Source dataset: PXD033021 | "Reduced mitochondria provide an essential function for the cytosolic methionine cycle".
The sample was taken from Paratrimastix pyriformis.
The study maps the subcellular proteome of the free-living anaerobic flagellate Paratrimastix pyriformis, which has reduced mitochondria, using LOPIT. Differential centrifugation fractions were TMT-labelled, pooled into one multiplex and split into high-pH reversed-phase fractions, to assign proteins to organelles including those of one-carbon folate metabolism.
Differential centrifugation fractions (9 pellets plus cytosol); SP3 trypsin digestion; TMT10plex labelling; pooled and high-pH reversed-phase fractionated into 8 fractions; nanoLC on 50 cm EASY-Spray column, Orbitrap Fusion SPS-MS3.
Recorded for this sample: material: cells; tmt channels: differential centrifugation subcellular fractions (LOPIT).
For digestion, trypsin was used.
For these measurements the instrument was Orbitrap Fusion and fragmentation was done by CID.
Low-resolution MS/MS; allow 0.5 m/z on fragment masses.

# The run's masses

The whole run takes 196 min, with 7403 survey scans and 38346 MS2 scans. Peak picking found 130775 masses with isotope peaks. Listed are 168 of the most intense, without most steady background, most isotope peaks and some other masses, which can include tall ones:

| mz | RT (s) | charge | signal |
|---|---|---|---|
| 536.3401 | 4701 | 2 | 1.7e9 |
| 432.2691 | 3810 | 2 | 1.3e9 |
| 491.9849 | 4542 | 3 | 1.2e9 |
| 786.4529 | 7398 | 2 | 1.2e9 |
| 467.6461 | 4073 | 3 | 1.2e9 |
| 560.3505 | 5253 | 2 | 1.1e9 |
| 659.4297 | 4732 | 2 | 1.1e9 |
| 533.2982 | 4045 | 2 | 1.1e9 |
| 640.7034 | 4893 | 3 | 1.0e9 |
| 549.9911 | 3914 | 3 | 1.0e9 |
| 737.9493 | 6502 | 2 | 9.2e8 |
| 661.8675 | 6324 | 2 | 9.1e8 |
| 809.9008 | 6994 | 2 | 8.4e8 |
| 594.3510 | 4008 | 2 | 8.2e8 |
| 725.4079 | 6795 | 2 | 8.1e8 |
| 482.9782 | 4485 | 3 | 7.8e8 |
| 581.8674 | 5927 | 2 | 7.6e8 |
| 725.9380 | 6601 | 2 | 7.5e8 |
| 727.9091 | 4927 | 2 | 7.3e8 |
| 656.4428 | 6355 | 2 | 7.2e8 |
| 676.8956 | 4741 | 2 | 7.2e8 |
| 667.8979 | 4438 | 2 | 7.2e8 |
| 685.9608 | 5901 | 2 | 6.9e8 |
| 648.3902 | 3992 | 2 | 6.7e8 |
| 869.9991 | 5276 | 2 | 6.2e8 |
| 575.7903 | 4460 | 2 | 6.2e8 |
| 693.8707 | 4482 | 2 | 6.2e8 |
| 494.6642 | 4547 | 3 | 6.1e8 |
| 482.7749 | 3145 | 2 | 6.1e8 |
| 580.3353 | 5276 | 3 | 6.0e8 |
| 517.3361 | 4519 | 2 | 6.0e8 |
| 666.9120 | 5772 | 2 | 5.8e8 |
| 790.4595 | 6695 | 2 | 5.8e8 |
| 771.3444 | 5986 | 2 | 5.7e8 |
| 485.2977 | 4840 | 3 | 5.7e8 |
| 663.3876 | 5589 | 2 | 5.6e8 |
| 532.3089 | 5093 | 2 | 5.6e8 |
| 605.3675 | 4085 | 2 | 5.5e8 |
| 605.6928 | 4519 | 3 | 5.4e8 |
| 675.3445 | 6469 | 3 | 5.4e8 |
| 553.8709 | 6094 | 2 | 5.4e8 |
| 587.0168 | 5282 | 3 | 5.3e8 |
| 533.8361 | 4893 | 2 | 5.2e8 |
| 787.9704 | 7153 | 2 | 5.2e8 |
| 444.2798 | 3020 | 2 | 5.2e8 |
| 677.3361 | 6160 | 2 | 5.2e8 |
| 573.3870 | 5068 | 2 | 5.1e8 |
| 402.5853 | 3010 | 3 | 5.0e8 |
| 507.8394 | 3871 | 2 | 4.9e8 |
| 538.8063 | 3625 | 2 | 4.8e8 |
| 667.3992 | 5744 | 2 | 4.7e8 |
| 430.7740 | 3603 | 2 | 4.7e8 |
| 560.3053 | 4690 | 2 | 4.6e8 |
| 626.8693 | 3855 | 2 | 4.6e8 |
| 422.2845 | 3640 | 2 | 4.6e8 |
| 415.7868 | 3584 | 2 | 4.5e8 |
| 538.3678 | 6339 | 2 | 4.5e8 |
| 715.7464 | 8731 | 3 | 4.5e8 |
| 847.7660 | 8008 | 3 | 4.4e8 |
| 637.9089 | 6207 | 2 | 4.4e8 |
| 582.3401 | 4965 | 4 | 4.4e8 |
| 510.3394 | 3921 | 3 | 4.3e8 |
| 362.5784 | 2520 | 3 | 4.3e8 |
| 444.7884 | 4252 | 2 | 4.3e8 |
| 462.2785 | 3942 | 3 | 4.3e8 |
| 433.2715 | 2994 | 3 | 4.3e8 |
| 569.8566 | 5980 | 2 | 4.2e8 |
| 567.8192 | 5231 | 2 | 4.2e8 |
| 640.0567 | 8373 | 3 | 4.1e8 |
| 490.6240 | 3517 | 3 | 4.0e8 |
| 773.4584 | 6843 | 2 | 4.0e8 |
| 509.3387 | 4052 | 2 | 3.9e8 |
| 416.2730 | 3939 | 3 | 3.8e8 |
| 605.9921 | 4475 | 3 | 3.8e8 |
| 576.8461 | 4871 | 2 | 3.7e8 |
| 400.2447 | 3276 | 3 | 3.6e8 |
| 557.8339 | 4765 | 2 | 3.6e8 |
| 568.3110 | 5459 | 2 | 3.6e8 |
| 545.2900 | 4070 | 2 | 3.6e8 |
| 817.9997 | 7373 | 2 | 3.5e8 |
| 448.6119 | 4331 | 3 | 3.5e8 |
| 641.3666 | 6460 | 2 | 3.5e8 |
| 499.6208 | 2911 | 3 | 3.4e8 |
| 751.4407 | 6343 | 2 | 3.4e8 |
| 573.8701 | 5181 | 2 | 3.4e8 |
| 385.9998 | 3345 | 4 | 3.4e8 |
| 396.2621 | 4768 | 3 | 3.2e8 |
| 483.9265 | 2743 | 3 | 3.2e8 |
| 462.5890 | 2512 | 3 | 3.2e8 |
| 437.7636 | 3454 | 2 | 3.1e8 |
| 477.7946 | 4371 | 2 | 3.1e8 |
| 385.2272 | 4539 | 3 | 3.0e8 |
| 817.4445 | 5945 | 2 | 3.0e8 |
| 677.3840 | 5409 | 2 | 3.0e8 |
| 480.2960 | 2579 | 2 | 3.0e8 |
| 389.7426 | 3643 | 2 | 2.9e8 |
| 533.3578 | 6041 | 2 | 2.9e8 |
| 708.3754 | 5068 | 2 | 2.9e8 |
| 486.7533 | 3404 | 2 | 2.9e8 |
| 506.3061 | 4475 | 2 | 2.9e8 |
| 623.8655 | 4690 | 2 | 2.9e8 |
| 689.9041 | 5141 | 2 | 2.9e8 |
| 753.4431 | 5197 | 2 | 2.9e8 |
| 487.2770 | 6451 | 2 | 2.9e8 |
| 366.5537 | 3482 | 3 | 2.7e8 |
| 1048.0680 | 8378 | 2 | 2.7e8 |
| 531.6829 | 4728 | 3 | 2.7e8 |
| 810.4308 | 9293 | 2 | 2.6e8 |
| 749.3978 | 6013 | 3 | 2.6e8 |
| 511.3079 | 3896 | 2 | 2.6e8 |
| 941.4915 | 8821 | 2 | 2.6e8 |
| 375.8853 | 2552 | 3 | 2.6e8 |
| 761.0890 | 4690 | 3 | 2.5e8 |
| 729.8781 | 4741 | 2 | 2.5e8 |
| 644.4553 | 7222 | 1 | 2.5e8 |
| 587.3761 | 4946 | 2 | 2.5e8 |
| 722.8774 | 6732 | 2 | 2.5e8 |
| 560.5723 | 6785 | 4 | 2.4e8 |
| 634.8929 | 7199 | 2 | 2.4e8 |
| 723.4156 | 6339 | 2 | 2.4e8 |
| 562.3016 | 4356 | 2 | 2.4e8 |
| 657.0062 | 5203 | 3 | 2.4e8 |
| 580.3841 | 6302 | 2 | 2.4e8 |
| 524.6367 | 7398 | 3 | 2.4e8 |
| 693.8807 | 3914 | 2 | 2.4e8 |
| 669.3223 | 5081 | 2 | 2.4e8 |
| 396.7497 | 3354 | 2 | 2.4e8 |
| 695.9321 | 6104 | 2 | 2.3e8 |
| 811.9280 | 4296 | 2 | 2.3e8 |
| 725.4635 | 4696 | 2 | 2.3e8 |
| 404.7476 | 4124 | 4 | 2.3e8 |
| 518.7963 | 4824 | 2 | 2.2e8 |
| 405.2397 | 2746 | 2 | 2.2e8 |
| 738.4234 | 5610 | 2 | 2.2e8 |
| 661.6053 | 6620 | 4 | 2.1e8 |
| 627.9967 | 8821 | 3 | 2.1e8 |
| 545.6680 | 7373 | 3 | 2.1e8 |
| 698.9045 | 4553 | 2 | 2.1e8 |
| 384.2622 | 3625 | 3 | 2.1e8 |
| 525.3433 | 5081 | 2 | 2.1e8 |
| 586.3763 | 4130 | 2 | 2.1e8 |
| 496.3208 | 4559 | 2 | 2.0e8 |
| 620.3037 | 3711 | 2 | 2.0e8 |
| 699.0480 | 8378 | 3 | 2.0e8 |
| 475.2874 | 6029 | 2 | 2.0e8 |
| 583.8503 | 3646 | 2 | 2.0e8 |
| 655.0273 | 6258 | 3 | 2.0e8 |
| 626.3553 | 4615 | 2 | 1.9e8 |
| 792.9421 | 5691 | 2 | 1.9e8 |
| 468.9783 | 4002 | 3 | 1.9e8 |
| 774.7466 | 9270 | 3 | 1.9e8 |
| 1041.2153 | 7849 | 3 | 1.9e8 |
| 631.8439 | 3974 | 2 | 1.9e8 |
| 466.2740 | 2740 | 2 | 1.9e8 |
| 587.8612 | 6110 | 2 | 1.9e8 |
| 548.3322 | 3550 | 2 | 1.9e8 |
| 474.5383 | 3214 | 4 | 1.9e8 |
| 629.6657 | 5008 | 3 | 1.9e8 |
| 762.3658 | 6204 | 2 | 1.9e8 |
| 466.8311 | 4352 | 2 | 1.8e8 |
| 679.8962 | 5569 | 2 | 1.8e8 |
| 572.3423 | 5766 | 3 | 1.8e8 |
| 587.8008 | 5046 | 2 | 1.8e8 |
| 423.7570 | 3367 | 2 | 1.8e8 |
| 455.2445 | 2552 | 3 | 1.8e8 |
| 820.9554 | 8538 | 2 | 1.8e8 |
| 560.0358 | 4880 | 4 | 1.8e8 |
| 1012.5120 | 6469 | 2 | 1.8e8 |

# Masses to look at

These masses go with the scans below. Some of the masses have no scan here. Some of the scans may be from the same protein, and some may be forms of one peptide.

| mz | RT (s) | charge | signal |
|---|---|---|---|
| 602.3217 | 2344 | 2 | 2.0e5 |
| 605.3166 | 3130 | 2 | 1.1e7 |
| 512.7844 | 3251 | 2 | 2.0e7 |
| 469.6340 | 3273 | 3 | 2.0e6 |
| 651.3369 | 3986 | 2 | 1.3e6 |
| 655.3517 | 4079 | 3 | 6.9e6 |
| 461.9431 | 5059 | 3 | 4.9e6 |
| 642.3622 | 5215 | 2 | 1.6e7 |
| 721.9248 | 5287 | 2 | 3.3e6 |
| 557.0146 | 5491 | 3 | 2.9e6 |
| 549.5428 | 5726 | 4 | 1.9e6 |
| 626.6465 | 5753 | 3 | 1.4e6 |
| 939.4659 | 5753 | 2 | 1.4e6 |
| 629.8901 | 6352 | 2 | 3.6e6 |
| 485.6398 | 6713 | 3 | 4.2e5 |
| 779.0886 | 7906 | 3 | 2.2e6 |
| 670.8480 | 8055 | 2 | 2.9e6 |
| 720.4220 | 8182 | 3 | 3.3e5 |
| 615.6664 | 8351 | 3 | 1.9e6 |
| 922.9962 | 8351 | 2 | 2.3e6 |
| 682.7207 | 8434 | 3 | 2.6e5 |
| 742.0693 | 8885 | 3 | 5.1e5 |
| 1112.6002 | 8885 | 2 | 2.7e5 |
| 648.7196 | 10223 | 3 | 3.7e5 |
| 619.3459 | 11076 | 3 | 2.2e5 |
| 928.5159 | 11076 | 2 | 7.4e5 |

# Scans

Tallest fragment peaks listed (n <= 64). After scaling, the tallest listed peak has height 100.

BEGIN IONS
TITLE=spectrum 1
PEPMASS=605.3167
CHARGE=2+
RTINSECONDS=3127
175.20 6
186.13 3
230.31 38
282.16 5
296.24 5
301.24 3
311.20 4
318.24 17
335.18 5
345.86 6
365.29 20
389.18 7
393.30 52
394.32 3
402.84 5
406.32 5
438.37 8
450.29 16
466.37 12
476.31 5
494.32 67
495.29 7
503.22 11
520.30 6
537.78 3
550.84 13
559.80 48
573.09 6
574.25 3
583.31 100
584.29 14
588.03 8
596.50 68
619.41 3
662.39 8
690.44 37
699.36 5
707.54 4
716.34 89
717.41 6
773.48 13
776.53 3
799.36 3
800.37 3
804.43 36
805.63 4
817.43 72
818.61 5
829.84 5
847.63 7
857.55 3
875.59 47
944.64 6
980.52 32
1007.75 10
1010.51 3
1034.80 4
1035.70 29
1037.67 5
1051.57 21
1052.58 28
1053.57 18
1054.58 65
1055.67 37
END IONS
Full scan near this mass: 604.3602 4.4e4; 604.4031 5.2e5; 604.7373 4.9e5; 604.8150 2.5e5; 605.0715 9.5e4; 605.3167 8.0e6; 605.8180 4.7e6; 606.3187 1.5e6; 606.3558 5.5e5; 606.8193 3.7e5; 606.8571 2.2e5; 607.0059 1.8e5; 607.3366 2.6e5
Call: (+229.16)-YTPVNAC(+57.02)R, high
Protein: Xanthine dehydrogenase (PAPYR_7178, A0ABQ8UI25)
Assigned peaks:
716.34 → y6
817.43 → y7
596.50 → precursor-H2O++
494.32 → b2
393.30 → b1
875.59 → b6
690.44 → b4
804.43 → b5
1035.70 → b7
365.29 → a1
318.24 → y2-NH3
466.37 → a2
503.22 → y4-NH3
662.39 → a4
495.29 → b2 M+1
389.18 → y3-NH3
520.30 → y4
717.41 → y6 M+1
175.20 → y1
699.36 → y6-NH3
476.31 → b2-H2O
818.61 → y7 M+1
406.32 → y3
335.18 → y2
800.37 → y7-NH3
799.36 → y7-H2O
619.41 → y5
857.55 → b6-H2O
394.32 → b1 M+1
776.53 → a5

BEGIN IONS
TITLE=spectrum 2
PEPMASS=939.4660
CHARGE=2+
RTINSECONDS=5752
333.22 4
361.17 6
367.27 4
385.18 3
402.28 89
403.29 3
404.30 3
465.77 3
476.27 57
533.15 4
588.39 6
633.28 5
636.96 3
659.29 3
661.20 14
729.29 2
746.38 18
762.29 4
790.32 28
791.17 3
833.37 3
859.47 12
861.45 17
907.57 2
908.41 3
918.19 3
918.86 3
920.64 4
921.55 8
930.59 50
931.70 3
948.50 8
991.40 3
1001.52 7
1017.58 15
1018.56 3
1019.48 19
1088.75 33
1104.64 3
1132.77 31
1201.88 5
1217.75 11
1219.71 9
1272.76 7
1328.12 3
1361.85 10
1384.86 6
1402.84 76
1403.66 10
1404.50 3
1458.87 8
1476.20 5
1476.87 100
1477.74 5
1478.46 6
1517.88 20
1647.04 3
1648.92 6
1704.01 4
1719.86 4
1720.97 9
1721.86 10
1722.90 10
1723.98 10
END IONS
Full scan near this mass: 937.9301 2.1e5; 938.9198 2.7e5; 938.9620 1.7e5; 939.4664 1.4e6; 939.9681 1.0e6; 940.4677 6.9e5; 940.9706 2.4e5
Call: (+229.16)-MDGQEASAISAADGLGR, high
Protein: WASH complex subunit 1 (PAPYR_2012, A0ABQ8UQK8)
Assigned peaks:
1476.87 → b13
402.28 → y4
1402.84 → y15
476.27 → b2
1088.75 → y12
1132.77 → b9
790.32 → b5
1517.88 → y16
1019.48 → b8
746.38 → y8
861.45 → b6
1017.58 → y11
661.20 → b4
859.47 → y9
1217.75 → y13
1403.66 → y15 M+1
1361.85 → b12
1219.71 → b10
948.50 → b7
1458.87 → b13-H2O
1272.76 → b11-H2O
1001.52 → b8-H2O
361.17 → b1
588.39 → y6
1384.86 → y15-H2O
1477.74 → b13 M+1
633.28 → a4
920.64 → a7
333.22 → a1
762.29 → a5
533.15 → b3
1704.01 → b16
385.18 → y4-NH3
659.29 → y7
403.29 → y4 M+1
1104.64 → a9
1018.56 → y11 M+1
465.77 → y10++
833.37 → a6
791.17 → b5 M+1
1647.04 → b15
729.29 → y8-NH3

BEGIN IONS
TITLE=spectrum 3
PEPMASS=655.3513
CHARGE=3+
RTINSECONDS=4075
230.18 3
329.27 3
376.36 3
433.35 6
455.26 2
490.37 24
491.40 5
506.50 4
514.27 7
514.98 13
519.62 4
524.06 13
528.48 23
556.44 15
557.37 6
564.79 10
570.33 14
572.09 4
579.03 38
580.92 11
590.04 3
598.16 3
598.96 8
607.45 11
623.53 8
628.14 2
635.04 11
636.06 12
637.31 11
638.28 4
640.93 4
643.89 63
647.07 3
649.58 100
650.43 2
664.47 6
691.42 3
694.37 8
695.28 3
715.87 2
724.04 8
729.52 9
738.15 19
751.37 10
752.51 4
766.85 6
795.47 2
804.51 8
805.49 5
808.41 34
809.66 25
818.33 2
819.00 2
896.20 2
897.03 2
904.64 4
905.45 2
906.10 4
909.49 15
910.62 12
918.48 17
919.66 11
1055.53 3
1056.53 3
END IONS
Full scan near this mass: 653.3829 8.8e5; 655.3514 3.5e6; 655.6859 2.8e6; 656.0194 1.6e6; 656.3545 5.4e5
Call: (+229.16)-VTC(+57.02)TINHTGGGFGGK(+229.16), high
Protein: Xanthine dehydrogenase (PAPYR_7178, A0ABQ8UI25)
Assigned peaks:
649.58 → precursor-H2O+++
579.03 → b8++
808.41 → y7
490.37 → y3
528.48 → b7++
738.15 → b12++
918.48 → b6
909.49 → y8
524.06 → y9++
514.98 → y9-H2O++
636.06 → b10++
607.45 → b9++
637.31 → y4
919.66 → b6 M+1
580.92 → y10++
751.37 → y6
694.37 → y5
804.51 → b5
664.47 → b11++
433.35 → y2
491.40 → y3 M+1
805.49 → b5 M+1
752.51 → y6 M+1
638.28 → y4 M+1
691.42 → b4
695.28 → y5 M+1
329.27 → b1
1055.53 → b7
455.26 → y8++
818.33 → y14++

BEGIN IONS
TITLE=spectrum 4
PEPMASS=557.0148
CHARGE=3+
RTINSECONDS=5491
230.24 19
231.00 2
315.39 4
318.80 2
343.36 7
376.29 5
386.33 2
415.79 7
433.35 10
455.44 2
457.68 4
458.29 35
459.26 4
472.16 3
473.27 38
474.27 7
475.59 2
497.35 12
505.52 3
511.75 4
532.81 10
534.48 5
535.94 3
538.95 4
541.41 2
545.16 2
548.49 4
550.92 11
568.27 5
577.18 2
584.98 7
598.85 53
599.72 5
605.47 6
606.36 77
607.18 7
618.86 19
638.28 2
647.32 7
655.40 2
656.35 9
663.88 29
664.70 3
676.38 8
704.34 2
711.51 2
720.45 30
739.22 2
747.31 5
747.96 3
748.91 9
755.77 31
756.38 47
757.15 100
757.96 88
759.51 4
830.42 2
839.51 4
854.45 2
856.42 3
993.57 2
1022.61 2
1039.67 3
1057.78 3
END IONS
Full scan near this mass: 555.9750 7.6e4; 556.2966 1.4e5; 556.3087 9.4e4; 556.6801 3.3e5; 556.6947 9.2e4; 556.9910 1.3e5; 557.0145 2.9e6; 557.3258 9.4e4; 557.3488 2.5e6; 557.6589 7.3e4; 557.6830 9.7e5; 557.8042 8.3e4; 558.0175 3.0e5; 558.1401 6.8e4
Call: (+229.16)-IDFAYK(+229.16)PK(+229.16), high
Protein: WASH complex subunit 1 (PAPYR_2012, A0ABQ8UQK8)
Assigned peaks:
606.36 → y6++
598.85 → b6++
473.27 → y2
458.29 → b2
663.88 → y7++
497.35 → y4++
550.92 → precursor-H2O+++
532.81 → y5++
676.38 → b4
343.36 → b1
647.32 → b7++
474.27 → y2 M+1
605.47 → b3
376.29 → y1
839.51 → b5
315.39 → a1
459.26 → b2 M+1
993.57 → y4

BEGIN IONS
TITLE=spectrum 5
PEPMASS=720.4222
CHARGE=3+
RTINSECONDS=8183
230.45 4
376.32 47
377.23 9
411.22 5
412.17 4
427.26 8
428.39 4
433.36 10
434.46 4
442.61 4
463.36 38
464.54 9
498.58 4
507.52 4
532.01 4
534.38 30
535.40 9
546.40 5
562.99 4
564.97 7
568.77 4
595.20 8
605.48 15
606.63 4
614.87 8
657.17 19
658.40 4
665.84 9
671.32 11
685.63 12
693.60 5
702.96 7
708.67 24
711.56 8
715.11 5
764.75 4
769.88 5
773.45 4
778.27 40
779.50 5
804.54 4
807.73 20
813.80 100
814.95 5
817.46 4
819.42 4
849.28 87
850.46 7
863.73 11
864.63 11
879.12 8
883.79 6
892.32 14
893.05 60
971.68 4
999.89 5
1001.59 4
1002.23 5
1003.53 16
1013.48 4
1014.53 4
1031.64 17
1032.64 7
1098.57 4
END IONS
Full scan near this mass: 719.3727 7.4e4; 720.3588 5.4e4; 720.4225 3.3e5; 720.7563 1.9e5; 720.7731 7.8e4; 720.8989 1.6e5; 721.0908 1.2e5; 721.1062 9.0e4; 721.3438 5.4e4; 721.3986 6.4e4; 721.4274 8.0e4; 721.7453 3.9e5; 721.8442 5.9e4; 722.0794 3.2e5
Call: (+229.16)-ALVMATSQPLAELAASK(+229.16), fairly high
Protein: Xanthine dehydrogenase (PAPYR_7178, A0ABQ8UI25)
Assigned peaks:
813.80 → b14++
849.28 → b15++
376.32 → y1
778.27 → b13++
463.36 → y2
534.38 → y3
657.17 → b11++
1031.64 → y8 or b8
605.48 → y4
892.32 → b16++
535.40 → y3 M+1
377.23 → y1 M+1
464.54 → y2 M+1
606.63 → y4 M+1
804.54 → b14-H2O++

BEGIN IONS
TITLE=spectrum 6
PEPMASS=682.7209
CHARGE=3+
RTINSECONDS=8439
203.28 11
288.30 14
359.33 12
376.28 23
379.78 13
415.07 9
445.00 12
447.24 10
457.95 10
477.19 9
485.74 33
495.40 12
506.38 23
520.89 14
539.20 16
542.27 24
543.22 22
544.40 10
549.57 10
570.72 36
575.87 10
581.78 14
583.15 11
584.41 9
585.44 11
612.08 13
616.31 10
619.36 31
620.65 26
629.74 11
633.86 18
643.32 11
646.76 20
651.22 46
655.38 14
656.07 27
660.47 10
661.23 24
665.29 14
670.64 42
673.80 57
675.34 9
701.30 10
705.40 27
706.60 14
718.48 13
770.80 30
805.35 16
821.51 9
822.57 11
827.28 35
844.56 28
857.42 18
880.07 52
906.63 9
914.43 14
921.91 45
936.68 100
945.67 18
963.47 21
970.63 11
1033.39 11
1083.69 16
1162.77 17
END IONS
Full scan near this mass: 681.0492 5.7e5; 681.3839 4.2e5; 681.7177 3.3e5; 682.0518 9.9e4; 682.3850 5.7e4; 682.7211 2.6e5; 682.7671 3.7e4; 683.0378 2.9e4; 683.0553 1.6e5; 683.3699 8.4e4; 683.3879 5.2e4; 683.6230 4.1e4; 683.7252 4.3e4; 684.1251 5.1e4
Call: (+229.16)-SSGEAPVLLGTSVLM(+15.99)AIR, high
Protein: Xanthine dehydrogenase (PAPYR_7178, A0ABQ8UI25)
Assigned peaks:
936.68 → b17++
880.07 → b16++
570.72 → b10++
485.74 → b8++
619.36 → y5
770.80 → b14++
844.56 → b15++
705.40 → b13-H2O++
542.27 → b9++
661.23 → b5
376.28 → a2
506.38 → y4
963.47 → y9
857.42 → b7
805.35 → y7
1083.69 → b9
665.29 → b12++
288.30 → y2
718.48 → y6
359.33 → y3
643.32 → b5-H2O
970.63 → b8

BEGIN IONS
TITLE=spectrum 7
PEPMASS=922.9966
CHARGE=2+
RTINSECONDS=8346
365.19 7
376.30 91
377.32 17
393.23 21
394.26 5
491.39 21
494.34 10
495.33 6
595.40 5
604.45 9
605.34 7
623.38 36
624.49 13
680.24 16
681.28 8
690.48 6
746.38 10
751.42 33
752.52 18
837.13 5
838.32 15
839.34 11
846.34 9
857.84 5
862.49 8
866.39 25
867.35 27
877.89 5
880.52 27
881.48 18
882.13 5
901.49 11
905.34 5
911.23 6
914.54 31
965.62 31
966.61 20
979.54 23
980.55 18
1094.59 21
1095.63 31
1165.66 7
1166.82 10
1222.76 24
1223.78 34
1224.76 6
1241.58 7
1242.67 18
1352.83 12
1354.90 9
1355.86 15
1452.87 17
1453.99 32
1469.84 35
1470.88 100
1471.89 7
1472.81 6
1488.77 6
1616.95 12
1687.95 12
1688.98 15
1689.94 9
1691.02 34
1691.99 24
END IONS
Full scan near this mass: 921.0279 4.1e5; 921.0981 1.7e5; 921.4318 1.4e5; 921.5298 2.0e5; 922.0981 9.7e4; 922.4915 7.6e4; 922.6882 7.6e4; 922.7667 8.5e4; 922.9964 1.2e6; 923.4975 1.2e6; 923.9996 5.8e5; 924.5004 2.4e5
Call: (+229.16)-YTEGWVEFLDK(+229.16), high
Protein: Pre-rrna-processing protein esf2 (PAPYR_1375, A0ABQ8UST1)
Assigned peaks:
376.30 → y1
623.38 → b3
1469.84 → b10
751.42 → y4
965.62 → b6
880.52 → y5
866.39 → b5
1222.76 → y8
979.54 → y6
1094.59 → b7
491.39 → y2
393.23 → b1
966.61 → b6 M+1
881.48 → y5 M+1
980.55 → y6 M+1
752.52 → y4 M+1
377.32 → y1 M+1
1452.87 → y10
680.24 → b4
624.49 → b3 M+1
494.34 → b2
604.45 → y3
1354.90 → b9
681.28 → b4 M+1
862.49 → y5-H2O
1165.66 → y7
365.19 → a1
1241.58 → b8
394.26 → b1 M+1
595.40 → a3

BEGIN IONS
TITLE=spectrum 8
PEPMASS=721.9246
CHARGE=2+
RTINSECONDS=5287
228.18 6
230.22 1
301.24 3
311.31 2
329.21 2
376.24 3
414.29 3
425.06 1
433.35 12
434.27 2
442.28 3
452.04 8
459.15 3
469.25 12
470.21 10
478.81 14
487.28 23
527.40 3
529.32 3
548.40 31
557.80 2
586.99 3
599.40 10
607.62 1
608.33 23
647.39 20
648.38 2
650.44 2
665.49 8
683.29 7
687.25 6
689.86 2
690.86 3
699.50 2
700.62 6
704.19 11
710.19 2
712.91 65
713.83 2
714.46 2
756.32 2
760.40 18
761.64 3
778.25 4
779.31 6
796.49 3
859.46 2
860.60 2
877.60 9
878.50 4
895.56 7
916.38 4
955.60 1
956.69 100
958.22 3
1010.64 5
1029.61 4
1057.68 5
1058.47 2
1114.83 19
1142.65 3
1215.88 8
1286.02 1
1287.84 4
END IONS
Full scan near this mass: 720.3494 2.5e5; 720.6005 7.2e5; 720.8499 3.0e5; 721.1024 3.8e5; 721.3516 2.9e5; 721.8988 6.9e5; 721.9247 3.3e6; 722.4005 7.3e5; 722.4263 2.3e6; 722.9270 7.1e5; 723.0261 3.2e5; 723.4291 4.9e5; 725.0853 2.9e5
Call: NLTGTPVLVDGK(+229.16), high
Protein: Glucose-6-phosphate isomerase (GPI, A0SNW8)
Assigned peaks:
956.69 → y7
712.91 → precursor-H2O++
548.40 → y3
608.33 → y10++
487.28 → b5
647.39 → y4
1114.83 → y9
760.40 → y5
478.81 → y7++
469.25 → b5-H2O
433.35 → y2
599.40 → y10-H2O++
877.60 → b9-H2O
1215.88 → y10
895.56 → b9
683.29 → b7
228.18 → b2
1010.64 → b10
1057.68 → y8
796.49 → b8
529.32 → y8++
301.24 → a3
376.24 → y1
329.21 → b3
311.31 → b3-H2O
557.80 → y9++
434.27 → y2 M+1
648.38 → y4 M+1

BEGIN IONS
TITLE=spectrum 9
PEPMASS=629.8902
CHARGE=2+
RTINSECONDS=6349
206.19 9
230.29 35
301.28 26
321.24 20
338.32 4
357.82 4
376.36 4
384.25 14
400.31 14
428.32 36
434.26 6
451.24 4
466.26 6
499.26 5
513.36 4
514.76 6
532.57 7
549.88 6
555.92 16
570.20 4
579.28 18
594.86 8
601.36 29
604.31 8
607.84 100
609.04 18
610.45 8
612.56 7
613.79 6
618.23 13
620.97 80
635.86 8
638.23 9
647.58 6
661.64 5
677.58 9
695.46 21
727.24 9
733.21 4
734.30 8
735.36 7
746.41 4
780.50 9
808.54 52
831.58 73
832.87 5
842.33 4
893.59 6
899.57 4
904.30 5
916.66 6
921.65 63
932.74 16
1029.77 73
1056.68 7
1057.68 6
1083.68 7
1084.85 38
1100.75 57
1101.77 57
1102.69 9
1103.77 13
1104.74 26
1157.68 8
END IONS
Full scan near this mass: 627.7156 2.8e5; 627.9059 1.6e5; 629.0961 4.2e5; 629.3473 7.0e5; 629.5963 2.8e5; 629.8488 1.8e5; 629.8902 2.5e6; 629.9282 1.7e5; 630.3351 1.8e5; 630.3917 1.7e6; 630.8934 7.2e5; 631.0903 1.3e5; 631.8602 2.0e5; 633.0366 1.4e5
Call: (+229.16)-PTPIGLIYR, high
Protein: Uncharacterized protein (PAPYR_3225, A0ABQ8UN28)
Assigned peaks:
620.97 → precursor-H2O++
831.58 → y7
921.65 → b7
808.54 → b6
1084.85 → b8
428.32 → b2
695.46 → b5
321.24 → y2-NH3
932.74 → y8
400.31 → a2
604.31 → y5-NH3
610.45 → a4
1056.68 → a8
434.26 → y3-NH3
451.24 → y3
338.32 → y2

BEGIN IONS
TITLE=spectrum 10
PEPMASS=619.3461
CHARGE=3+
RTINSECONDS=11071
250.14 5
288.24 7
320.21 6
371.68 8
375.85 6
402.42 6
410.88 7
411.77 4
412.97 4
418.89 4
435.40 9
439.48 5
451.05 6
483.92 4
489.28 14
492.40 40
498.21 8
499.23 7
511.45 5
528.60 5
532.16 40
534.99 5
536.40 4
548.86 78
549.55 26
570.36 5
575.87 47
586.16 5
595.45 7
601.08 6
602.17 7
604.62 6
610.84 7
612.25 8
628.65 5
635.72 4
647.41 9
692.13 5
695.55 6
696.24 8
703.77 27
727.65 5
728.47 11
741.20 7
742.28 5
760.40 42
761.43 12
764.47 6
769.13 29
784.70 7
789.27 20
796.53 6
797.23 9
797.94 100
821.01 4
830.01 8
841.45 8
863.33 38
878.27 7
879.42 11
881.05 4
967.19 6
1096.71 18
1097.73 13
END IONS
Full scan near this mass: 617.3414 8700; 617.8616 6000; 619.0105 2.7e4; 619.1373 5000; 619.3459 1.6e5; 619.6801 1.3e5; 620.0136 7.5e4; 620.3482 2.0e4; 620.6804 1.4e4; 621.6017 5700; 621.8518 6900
Call: (+229.16)-TAPLEQNIPVLMGML, fairly high
Protein: Glucose-6-phosphate isomerase (GPI, A0SNW8)
Assigned peaks:
797.94 → b13++
548.86 → b8++
760.40 → y7
492.40 → b7++
863.33 → b14++
769.13 → b12++
703.77 → b11++
1096.71 → b8
1097.73 → b8 M+1
761.43 → y7 M+1
435.40 → b6++
612.25 → b4
402.42 → b2
451.05 → y4
320.21 → y3

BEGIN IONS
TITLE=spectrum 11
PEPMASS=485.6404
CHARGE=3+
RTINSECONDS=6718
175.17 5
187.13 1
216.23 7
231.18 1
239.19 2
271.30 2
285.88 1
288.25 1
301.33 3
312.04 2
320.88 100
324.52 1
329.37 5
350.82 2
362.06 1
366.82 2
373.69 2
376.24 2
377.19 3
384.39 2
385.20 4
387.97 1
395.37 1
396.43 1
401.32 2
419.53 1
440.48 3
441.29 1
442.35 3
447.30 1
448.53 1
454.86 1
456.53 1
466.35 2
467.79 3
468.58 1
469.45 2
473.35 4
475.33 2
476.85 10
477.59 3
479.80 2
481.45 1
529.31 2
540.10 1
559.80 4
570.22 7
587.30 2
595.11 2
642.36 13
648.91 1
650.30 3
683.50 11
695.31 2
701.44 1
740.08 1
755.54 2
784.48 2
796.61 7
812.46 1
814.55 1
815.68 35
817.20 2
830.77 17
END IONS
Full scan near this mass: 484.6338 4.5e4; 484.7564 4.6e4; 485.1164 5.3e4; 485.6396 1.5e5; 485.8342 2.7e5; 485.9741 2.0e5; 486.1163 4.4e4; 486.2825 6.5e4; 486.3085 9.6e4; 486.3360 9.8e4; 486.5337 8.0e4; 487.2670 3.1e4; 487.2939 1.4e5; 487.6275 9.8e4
Call: (+229.16)-FPIIDVRPLR, fairly high
Protein: Uncharacterized protein (PAPYR_2825, A0ABQ8UR84)
Assigned peaks:
320.88 → y5++
815.68 → b5
683.50 → b4-NH3
175.17 → y1
385.20 → y3
377.19 → b1
479.80 → precursor-H2O+++
755.54 → y6

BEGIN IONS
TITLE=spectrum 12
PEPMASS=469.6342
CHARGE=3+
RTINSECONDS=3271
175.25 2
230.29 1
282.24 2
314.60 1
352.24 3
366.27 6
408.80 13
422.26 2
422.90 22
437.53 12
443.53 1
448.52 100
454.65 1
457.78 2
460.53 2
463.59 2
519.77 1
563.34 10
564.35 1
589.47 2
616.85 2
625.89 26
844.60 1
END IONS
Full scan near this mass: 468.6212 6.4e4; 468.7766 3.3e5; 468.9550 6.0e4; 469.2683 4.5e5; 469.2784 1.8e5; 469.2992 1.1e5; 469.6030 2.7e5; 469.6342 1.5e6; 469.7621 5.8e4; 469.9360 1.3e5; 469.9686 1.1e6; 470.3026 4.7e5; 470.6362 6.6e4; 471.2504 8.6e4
Call: (+229.16)-K(+229.16)GSLPPPPR, high
Protein: WASH complex subunit 1 (PAPYR_2012, A0ABQ8UQK8)
Assigned peaks:
422.90 → b4++
563.34 → y5
366.27 → b3++
352.24 → y3-NH3
564.35 → y5 M+1
844.60 → b4

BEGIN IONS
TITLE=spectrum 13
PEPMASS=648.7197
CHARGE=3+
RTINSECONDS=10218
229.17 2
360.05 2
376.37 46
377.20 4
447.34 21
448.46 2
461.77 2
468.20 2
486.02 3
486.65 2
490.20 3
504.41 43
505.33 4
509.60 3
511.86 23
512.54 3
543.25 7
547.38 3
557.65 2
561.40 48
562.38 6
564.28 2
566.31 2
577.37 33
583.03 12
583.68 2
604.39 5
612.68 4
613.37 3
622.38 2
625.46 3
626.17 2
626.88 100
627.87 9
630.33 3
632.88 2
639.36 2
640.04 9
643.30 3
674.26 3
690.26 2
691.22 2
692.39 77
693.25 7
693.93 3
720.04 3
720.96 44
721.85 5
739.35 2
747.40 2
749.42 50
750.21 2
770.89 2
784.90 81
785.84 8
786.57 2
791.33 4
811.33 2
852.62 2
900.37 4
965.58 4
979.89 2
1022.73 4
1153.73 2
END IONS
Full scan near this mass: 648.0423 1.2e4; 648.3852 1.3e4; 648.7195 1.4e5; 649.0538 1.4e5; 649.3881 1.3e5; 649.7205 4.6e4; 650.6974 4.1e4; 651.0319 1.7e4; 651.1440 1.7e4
Call: (+229.16)-LLDPALLGMVMGGAK(+229.16), high
Protein: Pre-rrna-processing protein esf2 (PAPYR_1375, A0ABQ8UST1)
Assigned peaks:
626.88 → b10++
784.90 → b14++
692.39 → y5
749.42 → b13++
561.40 → y4
376.37 → y1
720.96 → b12++
504.41 → y3
577.37 → b9++
511.86 → b8++
447.34 → y2
693.25 → y5 M+1
562.38 → y4 M+1
1022.73 → b8
965.58 → b7
377.20 → y1 M+1
505.33 → y3 M+1
852.62 → b6
448.46 → y2 M+1
1153.73 → b9

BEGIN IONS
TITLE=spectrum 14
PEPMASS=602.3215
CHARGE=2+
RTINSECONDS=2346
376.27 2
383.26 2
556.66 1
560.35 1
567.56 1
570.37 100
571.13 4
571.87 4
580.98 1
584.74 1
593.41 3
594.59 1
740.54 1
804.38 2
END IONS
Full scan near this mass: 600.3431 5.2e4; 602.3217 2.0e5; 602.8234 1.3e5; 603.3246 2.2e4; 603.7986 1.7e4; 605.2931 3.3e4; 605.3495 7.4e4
Call: (+229.16)-EVAAGM(+15.99)PQR, low
Protein: Xanthine dehydrogenase (PAPYR_7178, A0ABQ8UI25), if the peptide is right
Assigned peaks:
593.41 → precursor-H2O++
804.38 → b6

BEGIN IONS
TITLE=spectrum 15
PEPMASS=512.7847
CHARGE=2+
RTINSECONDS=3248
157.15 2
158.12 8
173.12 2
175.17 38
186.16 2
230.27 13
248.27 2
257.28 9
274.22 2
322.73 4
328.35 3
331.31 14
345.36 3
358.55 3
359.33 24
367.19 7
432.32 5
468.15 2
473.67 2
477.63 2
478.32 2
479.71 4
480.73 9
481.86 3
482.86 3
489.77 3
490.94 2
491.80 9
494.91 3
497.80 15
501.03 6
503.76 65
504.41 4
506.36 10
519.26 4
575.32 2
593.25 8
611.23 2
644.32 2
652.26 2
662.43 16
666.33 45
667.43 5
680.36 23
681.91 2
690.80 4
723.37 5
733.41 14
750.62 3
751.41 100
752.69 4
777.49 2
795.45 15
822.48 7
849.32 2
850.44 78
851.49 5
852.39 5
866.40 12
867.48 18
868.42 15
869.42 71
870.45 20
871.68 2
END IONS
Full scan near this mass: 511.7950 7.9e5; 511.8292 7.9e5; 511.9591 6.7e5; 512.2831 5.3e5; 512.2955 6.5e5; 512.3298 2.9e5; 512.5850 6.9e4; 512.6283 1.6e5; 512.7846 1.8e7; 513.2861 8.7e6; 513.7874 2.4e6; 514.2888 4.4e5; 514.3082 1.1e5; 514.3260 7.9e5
Call: (+229.16)-EFSSAVR, high
Protein: Glucose-6-phosphate isomerase (GPI, A0SNW8)
Assigned peaks:
751.41 → b5
850.44 → b6
503.76 → precursor-H2O++
666.33 → y6
175.17 → y1
359.33 → b1
680.36 → b4
662.43 → b4-H2O
331.31 → a1
733.41 → b5-H2O
506.36 → b2
257.28 → y2-NH3
158.12 → y1-NH3
593.25 → b3
822.48 → a6
851.49 → b6 M+1
723.37 → a5
432.32 → y4
667.43 → y6 M+1
519.26 → y5
345.36 → y3
575.32 → b3-H2O
157.15 → y1-H2O
274.22 → y2
478.32 → a2

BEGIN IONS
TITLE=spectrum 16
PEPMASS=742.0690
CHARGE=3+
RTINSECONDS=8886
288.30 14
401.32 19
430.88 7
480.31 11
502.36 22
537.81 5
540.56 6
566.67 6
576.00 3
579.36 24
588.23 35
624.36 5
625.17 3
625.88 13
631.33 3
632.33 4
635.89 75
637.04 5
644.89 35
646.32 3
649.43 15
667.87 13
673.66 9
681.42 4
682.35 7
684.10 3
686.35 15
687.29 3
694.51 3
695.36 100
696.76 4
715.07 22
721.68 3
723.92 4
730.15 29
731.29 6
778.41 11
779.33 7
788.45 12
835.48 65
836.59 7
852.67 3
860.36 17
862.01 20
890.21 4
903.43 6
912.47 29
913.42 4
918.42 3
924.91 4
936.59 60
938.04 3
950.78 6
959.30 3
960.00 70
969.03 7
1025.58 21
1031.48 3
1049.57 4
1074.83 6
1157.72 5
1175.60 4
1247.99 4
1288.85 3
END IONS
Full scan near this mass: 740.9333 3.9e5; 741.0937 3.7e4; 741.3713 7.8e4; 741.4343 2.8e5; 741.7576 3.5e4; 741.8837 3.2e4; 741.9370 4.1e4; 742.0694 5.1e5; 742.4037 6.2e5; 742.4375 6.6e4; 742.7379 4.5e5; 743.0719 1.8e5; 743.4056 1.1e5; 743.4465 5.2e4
Call: (+229.16)-SVSEVEVDTLTGEFTILR, high
Protein: Xanthine dehydrogenase (PAPYR_7178, A0ABQ8UI25)
Assigned peaks:
695.36 → b11++
635.89 → b10-H2O++
960.00 → b16-H2O++
835.48 → y7
936.59 → y8
644.89 → b10++
588.23 → b9++
912.47 → b15++
579.36 → b9-H2O++
715.07 → b12-H2O++
502.36 → y4
1025.58 → b17++
401.32 → y3
860.36 → b6
649.43 → y5
686.35 → b11-H2O++
288.30 → y2
778.41 → y6
480.31 → b7++
969.03 → b16++
836.59 → y7 M+1
779.33 → y6 M+1
903.43 → b15-H2O++
1157.72 → b9-H2O
1049.57 → y9
723.92 → b12++
632.33 → b4
1175.60 → b9
576.00 → y10++
1288.85 → b10
631.33 → y5-H2O

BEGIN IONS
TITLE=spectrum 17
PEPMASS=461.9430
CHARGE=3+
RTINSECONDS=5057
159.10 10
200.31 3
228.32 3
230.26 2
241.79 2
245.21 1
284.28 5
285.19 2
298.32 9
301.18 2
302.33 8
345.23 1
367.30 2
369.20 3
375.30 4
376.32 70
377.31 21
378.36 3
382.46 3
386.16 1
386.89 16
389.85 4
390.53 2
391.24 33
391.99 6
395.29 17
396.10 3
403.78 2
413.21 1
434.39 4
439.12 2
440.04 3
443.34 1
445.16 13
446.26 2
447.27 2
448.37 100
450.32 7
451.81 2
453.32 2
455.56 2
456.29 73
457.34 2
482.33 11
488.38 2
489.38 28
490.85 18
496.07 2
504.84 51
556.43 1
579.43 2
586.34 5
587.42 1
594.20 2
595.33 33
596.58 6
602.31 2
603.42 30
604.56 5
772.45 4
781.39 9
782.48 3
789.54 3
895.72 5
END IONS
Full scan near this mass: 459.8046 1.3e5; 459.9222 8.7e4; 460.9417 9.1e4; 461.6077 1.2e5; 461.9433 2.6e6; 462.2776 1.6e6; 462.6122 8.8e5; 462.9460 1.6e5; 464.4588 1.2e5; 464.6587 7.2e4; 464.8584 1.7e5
Call: (+229.16)-HDLWNIK(+229.16), high
Protein: Pre-rrna-processing protein esf2 (PAPYR_1375, A0ABQ8UST1)
Assigned peaks:
448.37 → b5++
456.29 → precursor-H2O+++
376.32 → y1
504.84 → b6++
391.24 → b4++
595.33 → b3
603.42 → y3
489.38 → y2
377.31 → y1 M+1
395.29 → y4++
386.89 → y4-NH3++
482.33 → b2
159.10 → W immonium
781.39 → b4
298.32 → b3++
302.33 → y3++
604.56 → y3 M+1
772.45 → y4-NH3
782.48 → b4 M+1
789.54 → y4
241.79 → b2++

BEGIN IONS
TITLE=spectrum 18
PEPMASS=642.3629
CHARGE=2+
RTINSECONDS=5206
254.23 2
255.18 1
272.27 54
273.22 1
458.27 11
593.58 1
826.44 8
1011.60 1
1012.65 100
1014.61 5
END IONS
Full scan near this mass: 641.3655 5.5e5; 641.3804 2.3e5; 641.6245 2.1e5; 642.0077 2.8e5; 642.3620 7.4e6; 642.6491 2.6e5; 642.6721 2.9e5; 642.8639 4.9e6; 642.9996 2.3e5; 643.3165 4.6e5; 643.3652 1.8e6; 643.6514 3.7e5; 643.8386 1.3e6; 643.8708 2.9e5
Call: (+229.16)-IDPTQIDPR, medium
Protein: Uncharacterized protein (PAPYR_3225, A0ABQ8UN28), if the peptide is right
Assigned peaks:
1012.65 → b7
272.27 → y2
458.27 → b2
826.44 → y7
254.23 → y2-H2O

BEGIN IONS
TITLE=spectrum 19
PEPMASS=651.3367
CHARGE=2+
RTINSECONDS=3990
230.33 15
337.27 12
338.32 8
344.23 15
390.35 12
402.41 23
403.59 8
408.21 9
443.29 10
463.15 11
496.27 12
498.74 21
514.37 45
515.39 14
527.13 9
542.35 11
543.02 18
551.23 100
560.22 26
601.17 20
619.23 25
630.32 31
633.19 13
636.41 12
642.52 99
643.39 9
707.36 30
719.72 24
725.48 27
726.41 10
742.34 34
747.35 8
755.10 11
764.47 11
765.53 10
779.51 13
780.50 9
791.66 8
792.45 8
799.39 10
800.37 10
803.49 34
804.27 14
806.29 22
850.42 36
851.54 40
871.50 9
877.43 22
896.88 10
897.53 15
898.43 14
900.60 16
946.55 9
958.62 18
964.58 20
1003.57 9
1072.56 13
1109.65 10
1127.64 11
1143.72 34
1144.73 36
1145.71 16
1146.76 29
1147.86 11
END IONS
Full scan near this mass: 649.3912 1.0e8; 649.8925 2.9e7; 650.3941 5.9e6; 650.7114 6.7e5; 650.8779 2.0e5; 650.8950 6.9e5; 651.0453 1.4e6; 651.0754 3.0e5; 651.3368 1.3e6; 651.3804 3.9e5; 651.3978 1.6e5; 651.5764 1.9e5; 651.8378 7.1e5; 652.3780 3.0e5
Call: (+229.16)-NSEFVASYR, high
Protein: Uncharacterized protein (PAPYR_3225, A0ABQ8UN28)
Assigned peaks:
642.52 → precursor-H2O++
742.34 → y6
707.36 → b4
560.22 → b3
806.29 → b5
877.43 → b6
964.58 → b7
344.23 → b1
496.27 → y4
1127.64 → b8
946.55 → b7-H2O
871.50 → y7

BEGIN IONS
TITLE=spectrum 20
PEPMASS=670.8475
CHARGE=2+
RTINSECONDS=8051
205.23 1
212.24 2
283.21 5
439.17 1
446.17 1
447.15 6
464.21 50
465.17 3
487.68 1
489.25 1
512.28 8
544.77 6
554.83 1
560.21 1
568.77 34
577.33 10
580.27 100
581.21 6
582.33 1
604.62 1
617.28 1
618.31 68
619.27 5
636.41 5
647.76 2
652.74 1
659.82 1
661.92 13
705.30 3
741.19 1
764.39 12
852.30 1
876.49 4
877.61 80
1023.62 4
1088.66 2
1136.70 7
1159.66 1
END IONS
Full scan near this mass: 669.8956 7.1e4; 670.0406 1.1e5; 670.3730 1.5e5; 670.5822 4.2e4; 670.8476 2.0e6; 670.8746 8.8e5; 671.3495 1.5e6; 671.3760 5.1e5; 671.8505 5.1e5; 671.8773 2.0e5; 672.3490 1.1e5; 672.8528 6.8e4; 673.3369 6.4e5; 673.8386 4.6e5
Call: (+229.16)-C(+57.02)VFQLPNAY, high
Protein: Xanthine dehydrogenase (PAPYR_7178, A0ABQ8UI25)
Assigned peaks:
877.61 → b5
618.31 → b3-H2O
464.21 → y4
661.92 → precursor-H2O++
764.39 → b4
577.33 → y5
447.15 → y4-NH3
636.41 → b3
619.27 → b3-H2O M+1
465.17 → y4 M+1
705.30 → y6
1088.66 → b7
1159.66 → b8

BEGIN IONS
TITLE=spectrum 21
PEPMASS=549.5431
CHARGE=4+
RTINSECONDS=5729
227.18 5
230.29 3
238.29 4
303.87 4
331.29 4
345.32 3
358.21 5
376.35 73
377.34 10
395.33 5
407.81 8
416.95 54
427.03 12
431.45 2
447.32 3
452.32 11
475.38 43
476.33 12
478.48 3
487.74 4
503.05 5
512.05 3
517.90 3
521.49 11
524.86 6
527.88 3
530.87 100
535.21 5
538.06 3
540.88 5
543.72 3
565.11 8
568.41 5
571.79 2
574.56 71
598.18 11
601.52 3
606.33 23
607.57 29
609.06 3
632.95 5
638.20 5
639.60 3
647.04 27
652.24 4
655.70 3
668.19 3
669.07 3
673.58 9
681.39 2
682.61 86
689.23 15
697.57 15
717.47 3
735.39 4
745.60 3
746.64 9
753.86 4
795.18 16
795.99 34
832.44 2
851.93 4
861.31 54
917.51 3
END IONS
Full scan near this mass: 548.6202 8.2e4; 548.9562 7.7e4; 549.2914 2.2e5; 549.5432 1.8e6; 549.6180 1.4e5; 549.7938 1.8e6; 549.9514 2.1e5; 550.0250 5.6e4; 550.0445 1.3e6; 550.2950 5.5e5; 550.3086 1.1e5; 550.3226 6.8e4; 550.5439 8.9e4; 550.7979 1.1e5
Call: (+229.16)-SWWLDHTHAPEMVK(+229.16), high
Protein: Glucose-6-phosphate isomerase (GPI, A0SNW8)
Assigned peaks:
530.87 → b11+++
682.61 → b9++
376.35 → y1
574.56 → b12+++
861.31 → b12++
416.95 → y5++
475.38 → y2
607.57 → b13+++
647.04 → b8++
606.33 → y3
795.18 → b11++
689.23 → b3
697.57 → y10++
427.03 → y9+++
476.33 → y2 M+1
452.32 → y6++
377.34 → y1 M+1
673.58 → b9-H2O++
735.39 → y4
753.86 → y11++
917.51 → b5
832.44 → y5

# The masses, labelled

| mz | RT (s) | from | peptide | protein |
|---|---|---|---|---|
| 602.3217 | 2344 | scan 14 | (+229.16)-EVAAGM(+15.99)PQR (uncertain) | Xanthine dehydrogenase (A0ABQ8UI25), if the peptide is right |
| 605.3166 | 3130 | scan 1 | (+229.16)-YTPVNAC(+57.02)R | Xanthine dehydrogenase (A0ABQ8UI25) |
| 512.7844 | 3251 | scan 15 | (+229.16)-EFSSAVR | GPI |
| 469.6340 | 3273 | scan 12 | (+229.16)-K(+229.16)GSLPPPPR | WASH complex subunit 1 (A0ABQ8UQK8) |
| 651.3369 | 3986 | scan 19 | (+229.16)-NSEFVASYR | Uncharacterized protein (A0ABQ8UN28) |
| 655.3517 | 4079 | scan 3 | (+229.16)-VTC(+57.02)TINHTGGGFGGK(+229.16) | Xanthine dehydrogenase (A0ABQ8UI25) |
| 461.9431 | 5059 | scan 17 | (+229.16)-HDLWNIK(+229.16) | Pre-rrna-processing protein esf2 (A0ABQ8UST1) |
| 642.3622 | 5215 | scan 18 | (+229.16)-IDPTQIDPR (uncertain) | Uncharacterized protein (A0ABQ8UN28), if the peptide is right |
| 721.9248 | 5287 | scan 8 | NLTGTPVLVDGK(+229.16) | GPI |
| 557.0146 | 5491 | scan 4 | (+229.16)-IDFAYK(+229.16)PK(+229.16) | WASH complex subunit 1 (A0ABQ8UQK8) |
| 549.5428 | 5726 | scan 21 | (+229.16)-SWWLDHTHAPEMVK(+229.16) | GPI |
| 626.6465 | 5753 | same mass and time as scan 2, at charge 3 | (+229.16)-MDGQEASAISAADGLGR | WASH complex subunit 1 (A0ABQ8UQK8) |
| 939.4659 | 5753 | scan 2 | (+229.16)-MDGQEASAISAADGLGR | WASH complex subunit 1 (A0ABQ8UQK8) |
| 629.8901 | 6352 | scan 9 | (+229.16)-PTPIGLIYR | Uncharacterized protein (A0ABQ8UN28) |
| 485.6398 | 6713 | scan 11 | (+229.16)-FPIIDVRPLR | Uncharacterized protein (A0ABQ8UR84) |
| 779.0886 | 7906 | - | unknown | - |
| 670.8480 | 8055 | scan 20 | (+229.16)-C(+57.02)VFQLPNAY | Xanthine dehydrogenase (A0ABQ8UI25) |
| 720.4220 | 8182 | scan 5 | (+229.16)-ALVMATSQPLAELAASK(+229.16) | Xanthine dehydrogenase (A0ABQ8UI25) |
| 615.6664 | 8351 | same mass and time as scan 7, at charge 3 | (+229.16)-YTEGWVEFLDK(+229.16) | Pre-rrna-processing protein esf2 (A0ABQ8UST1) |
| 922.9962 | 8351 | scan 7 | (+229.16)-YTEGWVEFLDK(+229.16) | Pre-rrna-processing protein esf2 (A0ABQ8UST1) |
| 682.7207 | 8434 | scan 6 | (+229.16)-SSGEAPVLLGTSVLM(+15.99)AIR | Xanthine dehydrogenase (A0ABQ8UI25) |
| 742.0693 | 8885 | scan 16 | (+229.16)-SVSEVEVDTLTGEFTILR | Xanthine dehydrogenase (A0ABQ8UI25) |
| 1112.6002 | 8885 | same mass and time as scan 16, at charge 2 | (+229.16)-SVSEVEVDTLTGEFTILR | Xanthine dehydrogenase (A0ABQ8UI25) |
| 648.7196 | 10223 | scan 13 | (+229.16)-LLDPALLGMVMGGAK(+229.16) | Pre-rrna-processing protein esf2 (A0ABQ8UST1) |
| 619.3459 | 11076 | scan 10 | (+229.16)-TAPLEQNIPVLMGML | GPI |
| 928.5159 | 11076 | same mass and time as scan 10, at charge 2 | (+229.16)-TAPLEQNIPVLMGML | GPI |

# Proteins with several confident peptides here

- Scans 1, 3, 5, 6, 16 and 20: 6 peptides of Xanthine dehydrogenase (PAPYR_7178, A0ABQ8UI25). These scans cover residues 64-71, 621-637, 742-756, 836-844, 1131-1148 and 1231-1248 of its 1290 residues. Scan 14 may belong here too.
- Scans 2, 4 and 12: 3 peptides of WASH complex subunit 1 (PAPYR_2012, A0ABQ8UQK8). These scans cover residues 151-167, 232-239 and 527-535 of its 598 residues.
- Scans 7, 13 and 17: 3 peptides of Pre-rrna-processing protein esf2 (PAPYR_1375, A0ABQ8UST1). These scans cover residues 71-81, 105-111 and 215-229 of its 247 residues.
- Scans 8, 10, 15 and 21: 4 peptides of Glucose-6-phosphate isomerase (GPI, A0SNW8). These scans cover residues 97-108, 123-129, 218-231 and 300-314 of its 548 residues.
- Scans 9 and 19: 2 peptides of Uncharacterized protein (PAPYR_3225, A0ABQ8UN28). These scans cover residues 38-46 and 178-186 of its 328 residues. Scan 18 may belong here too.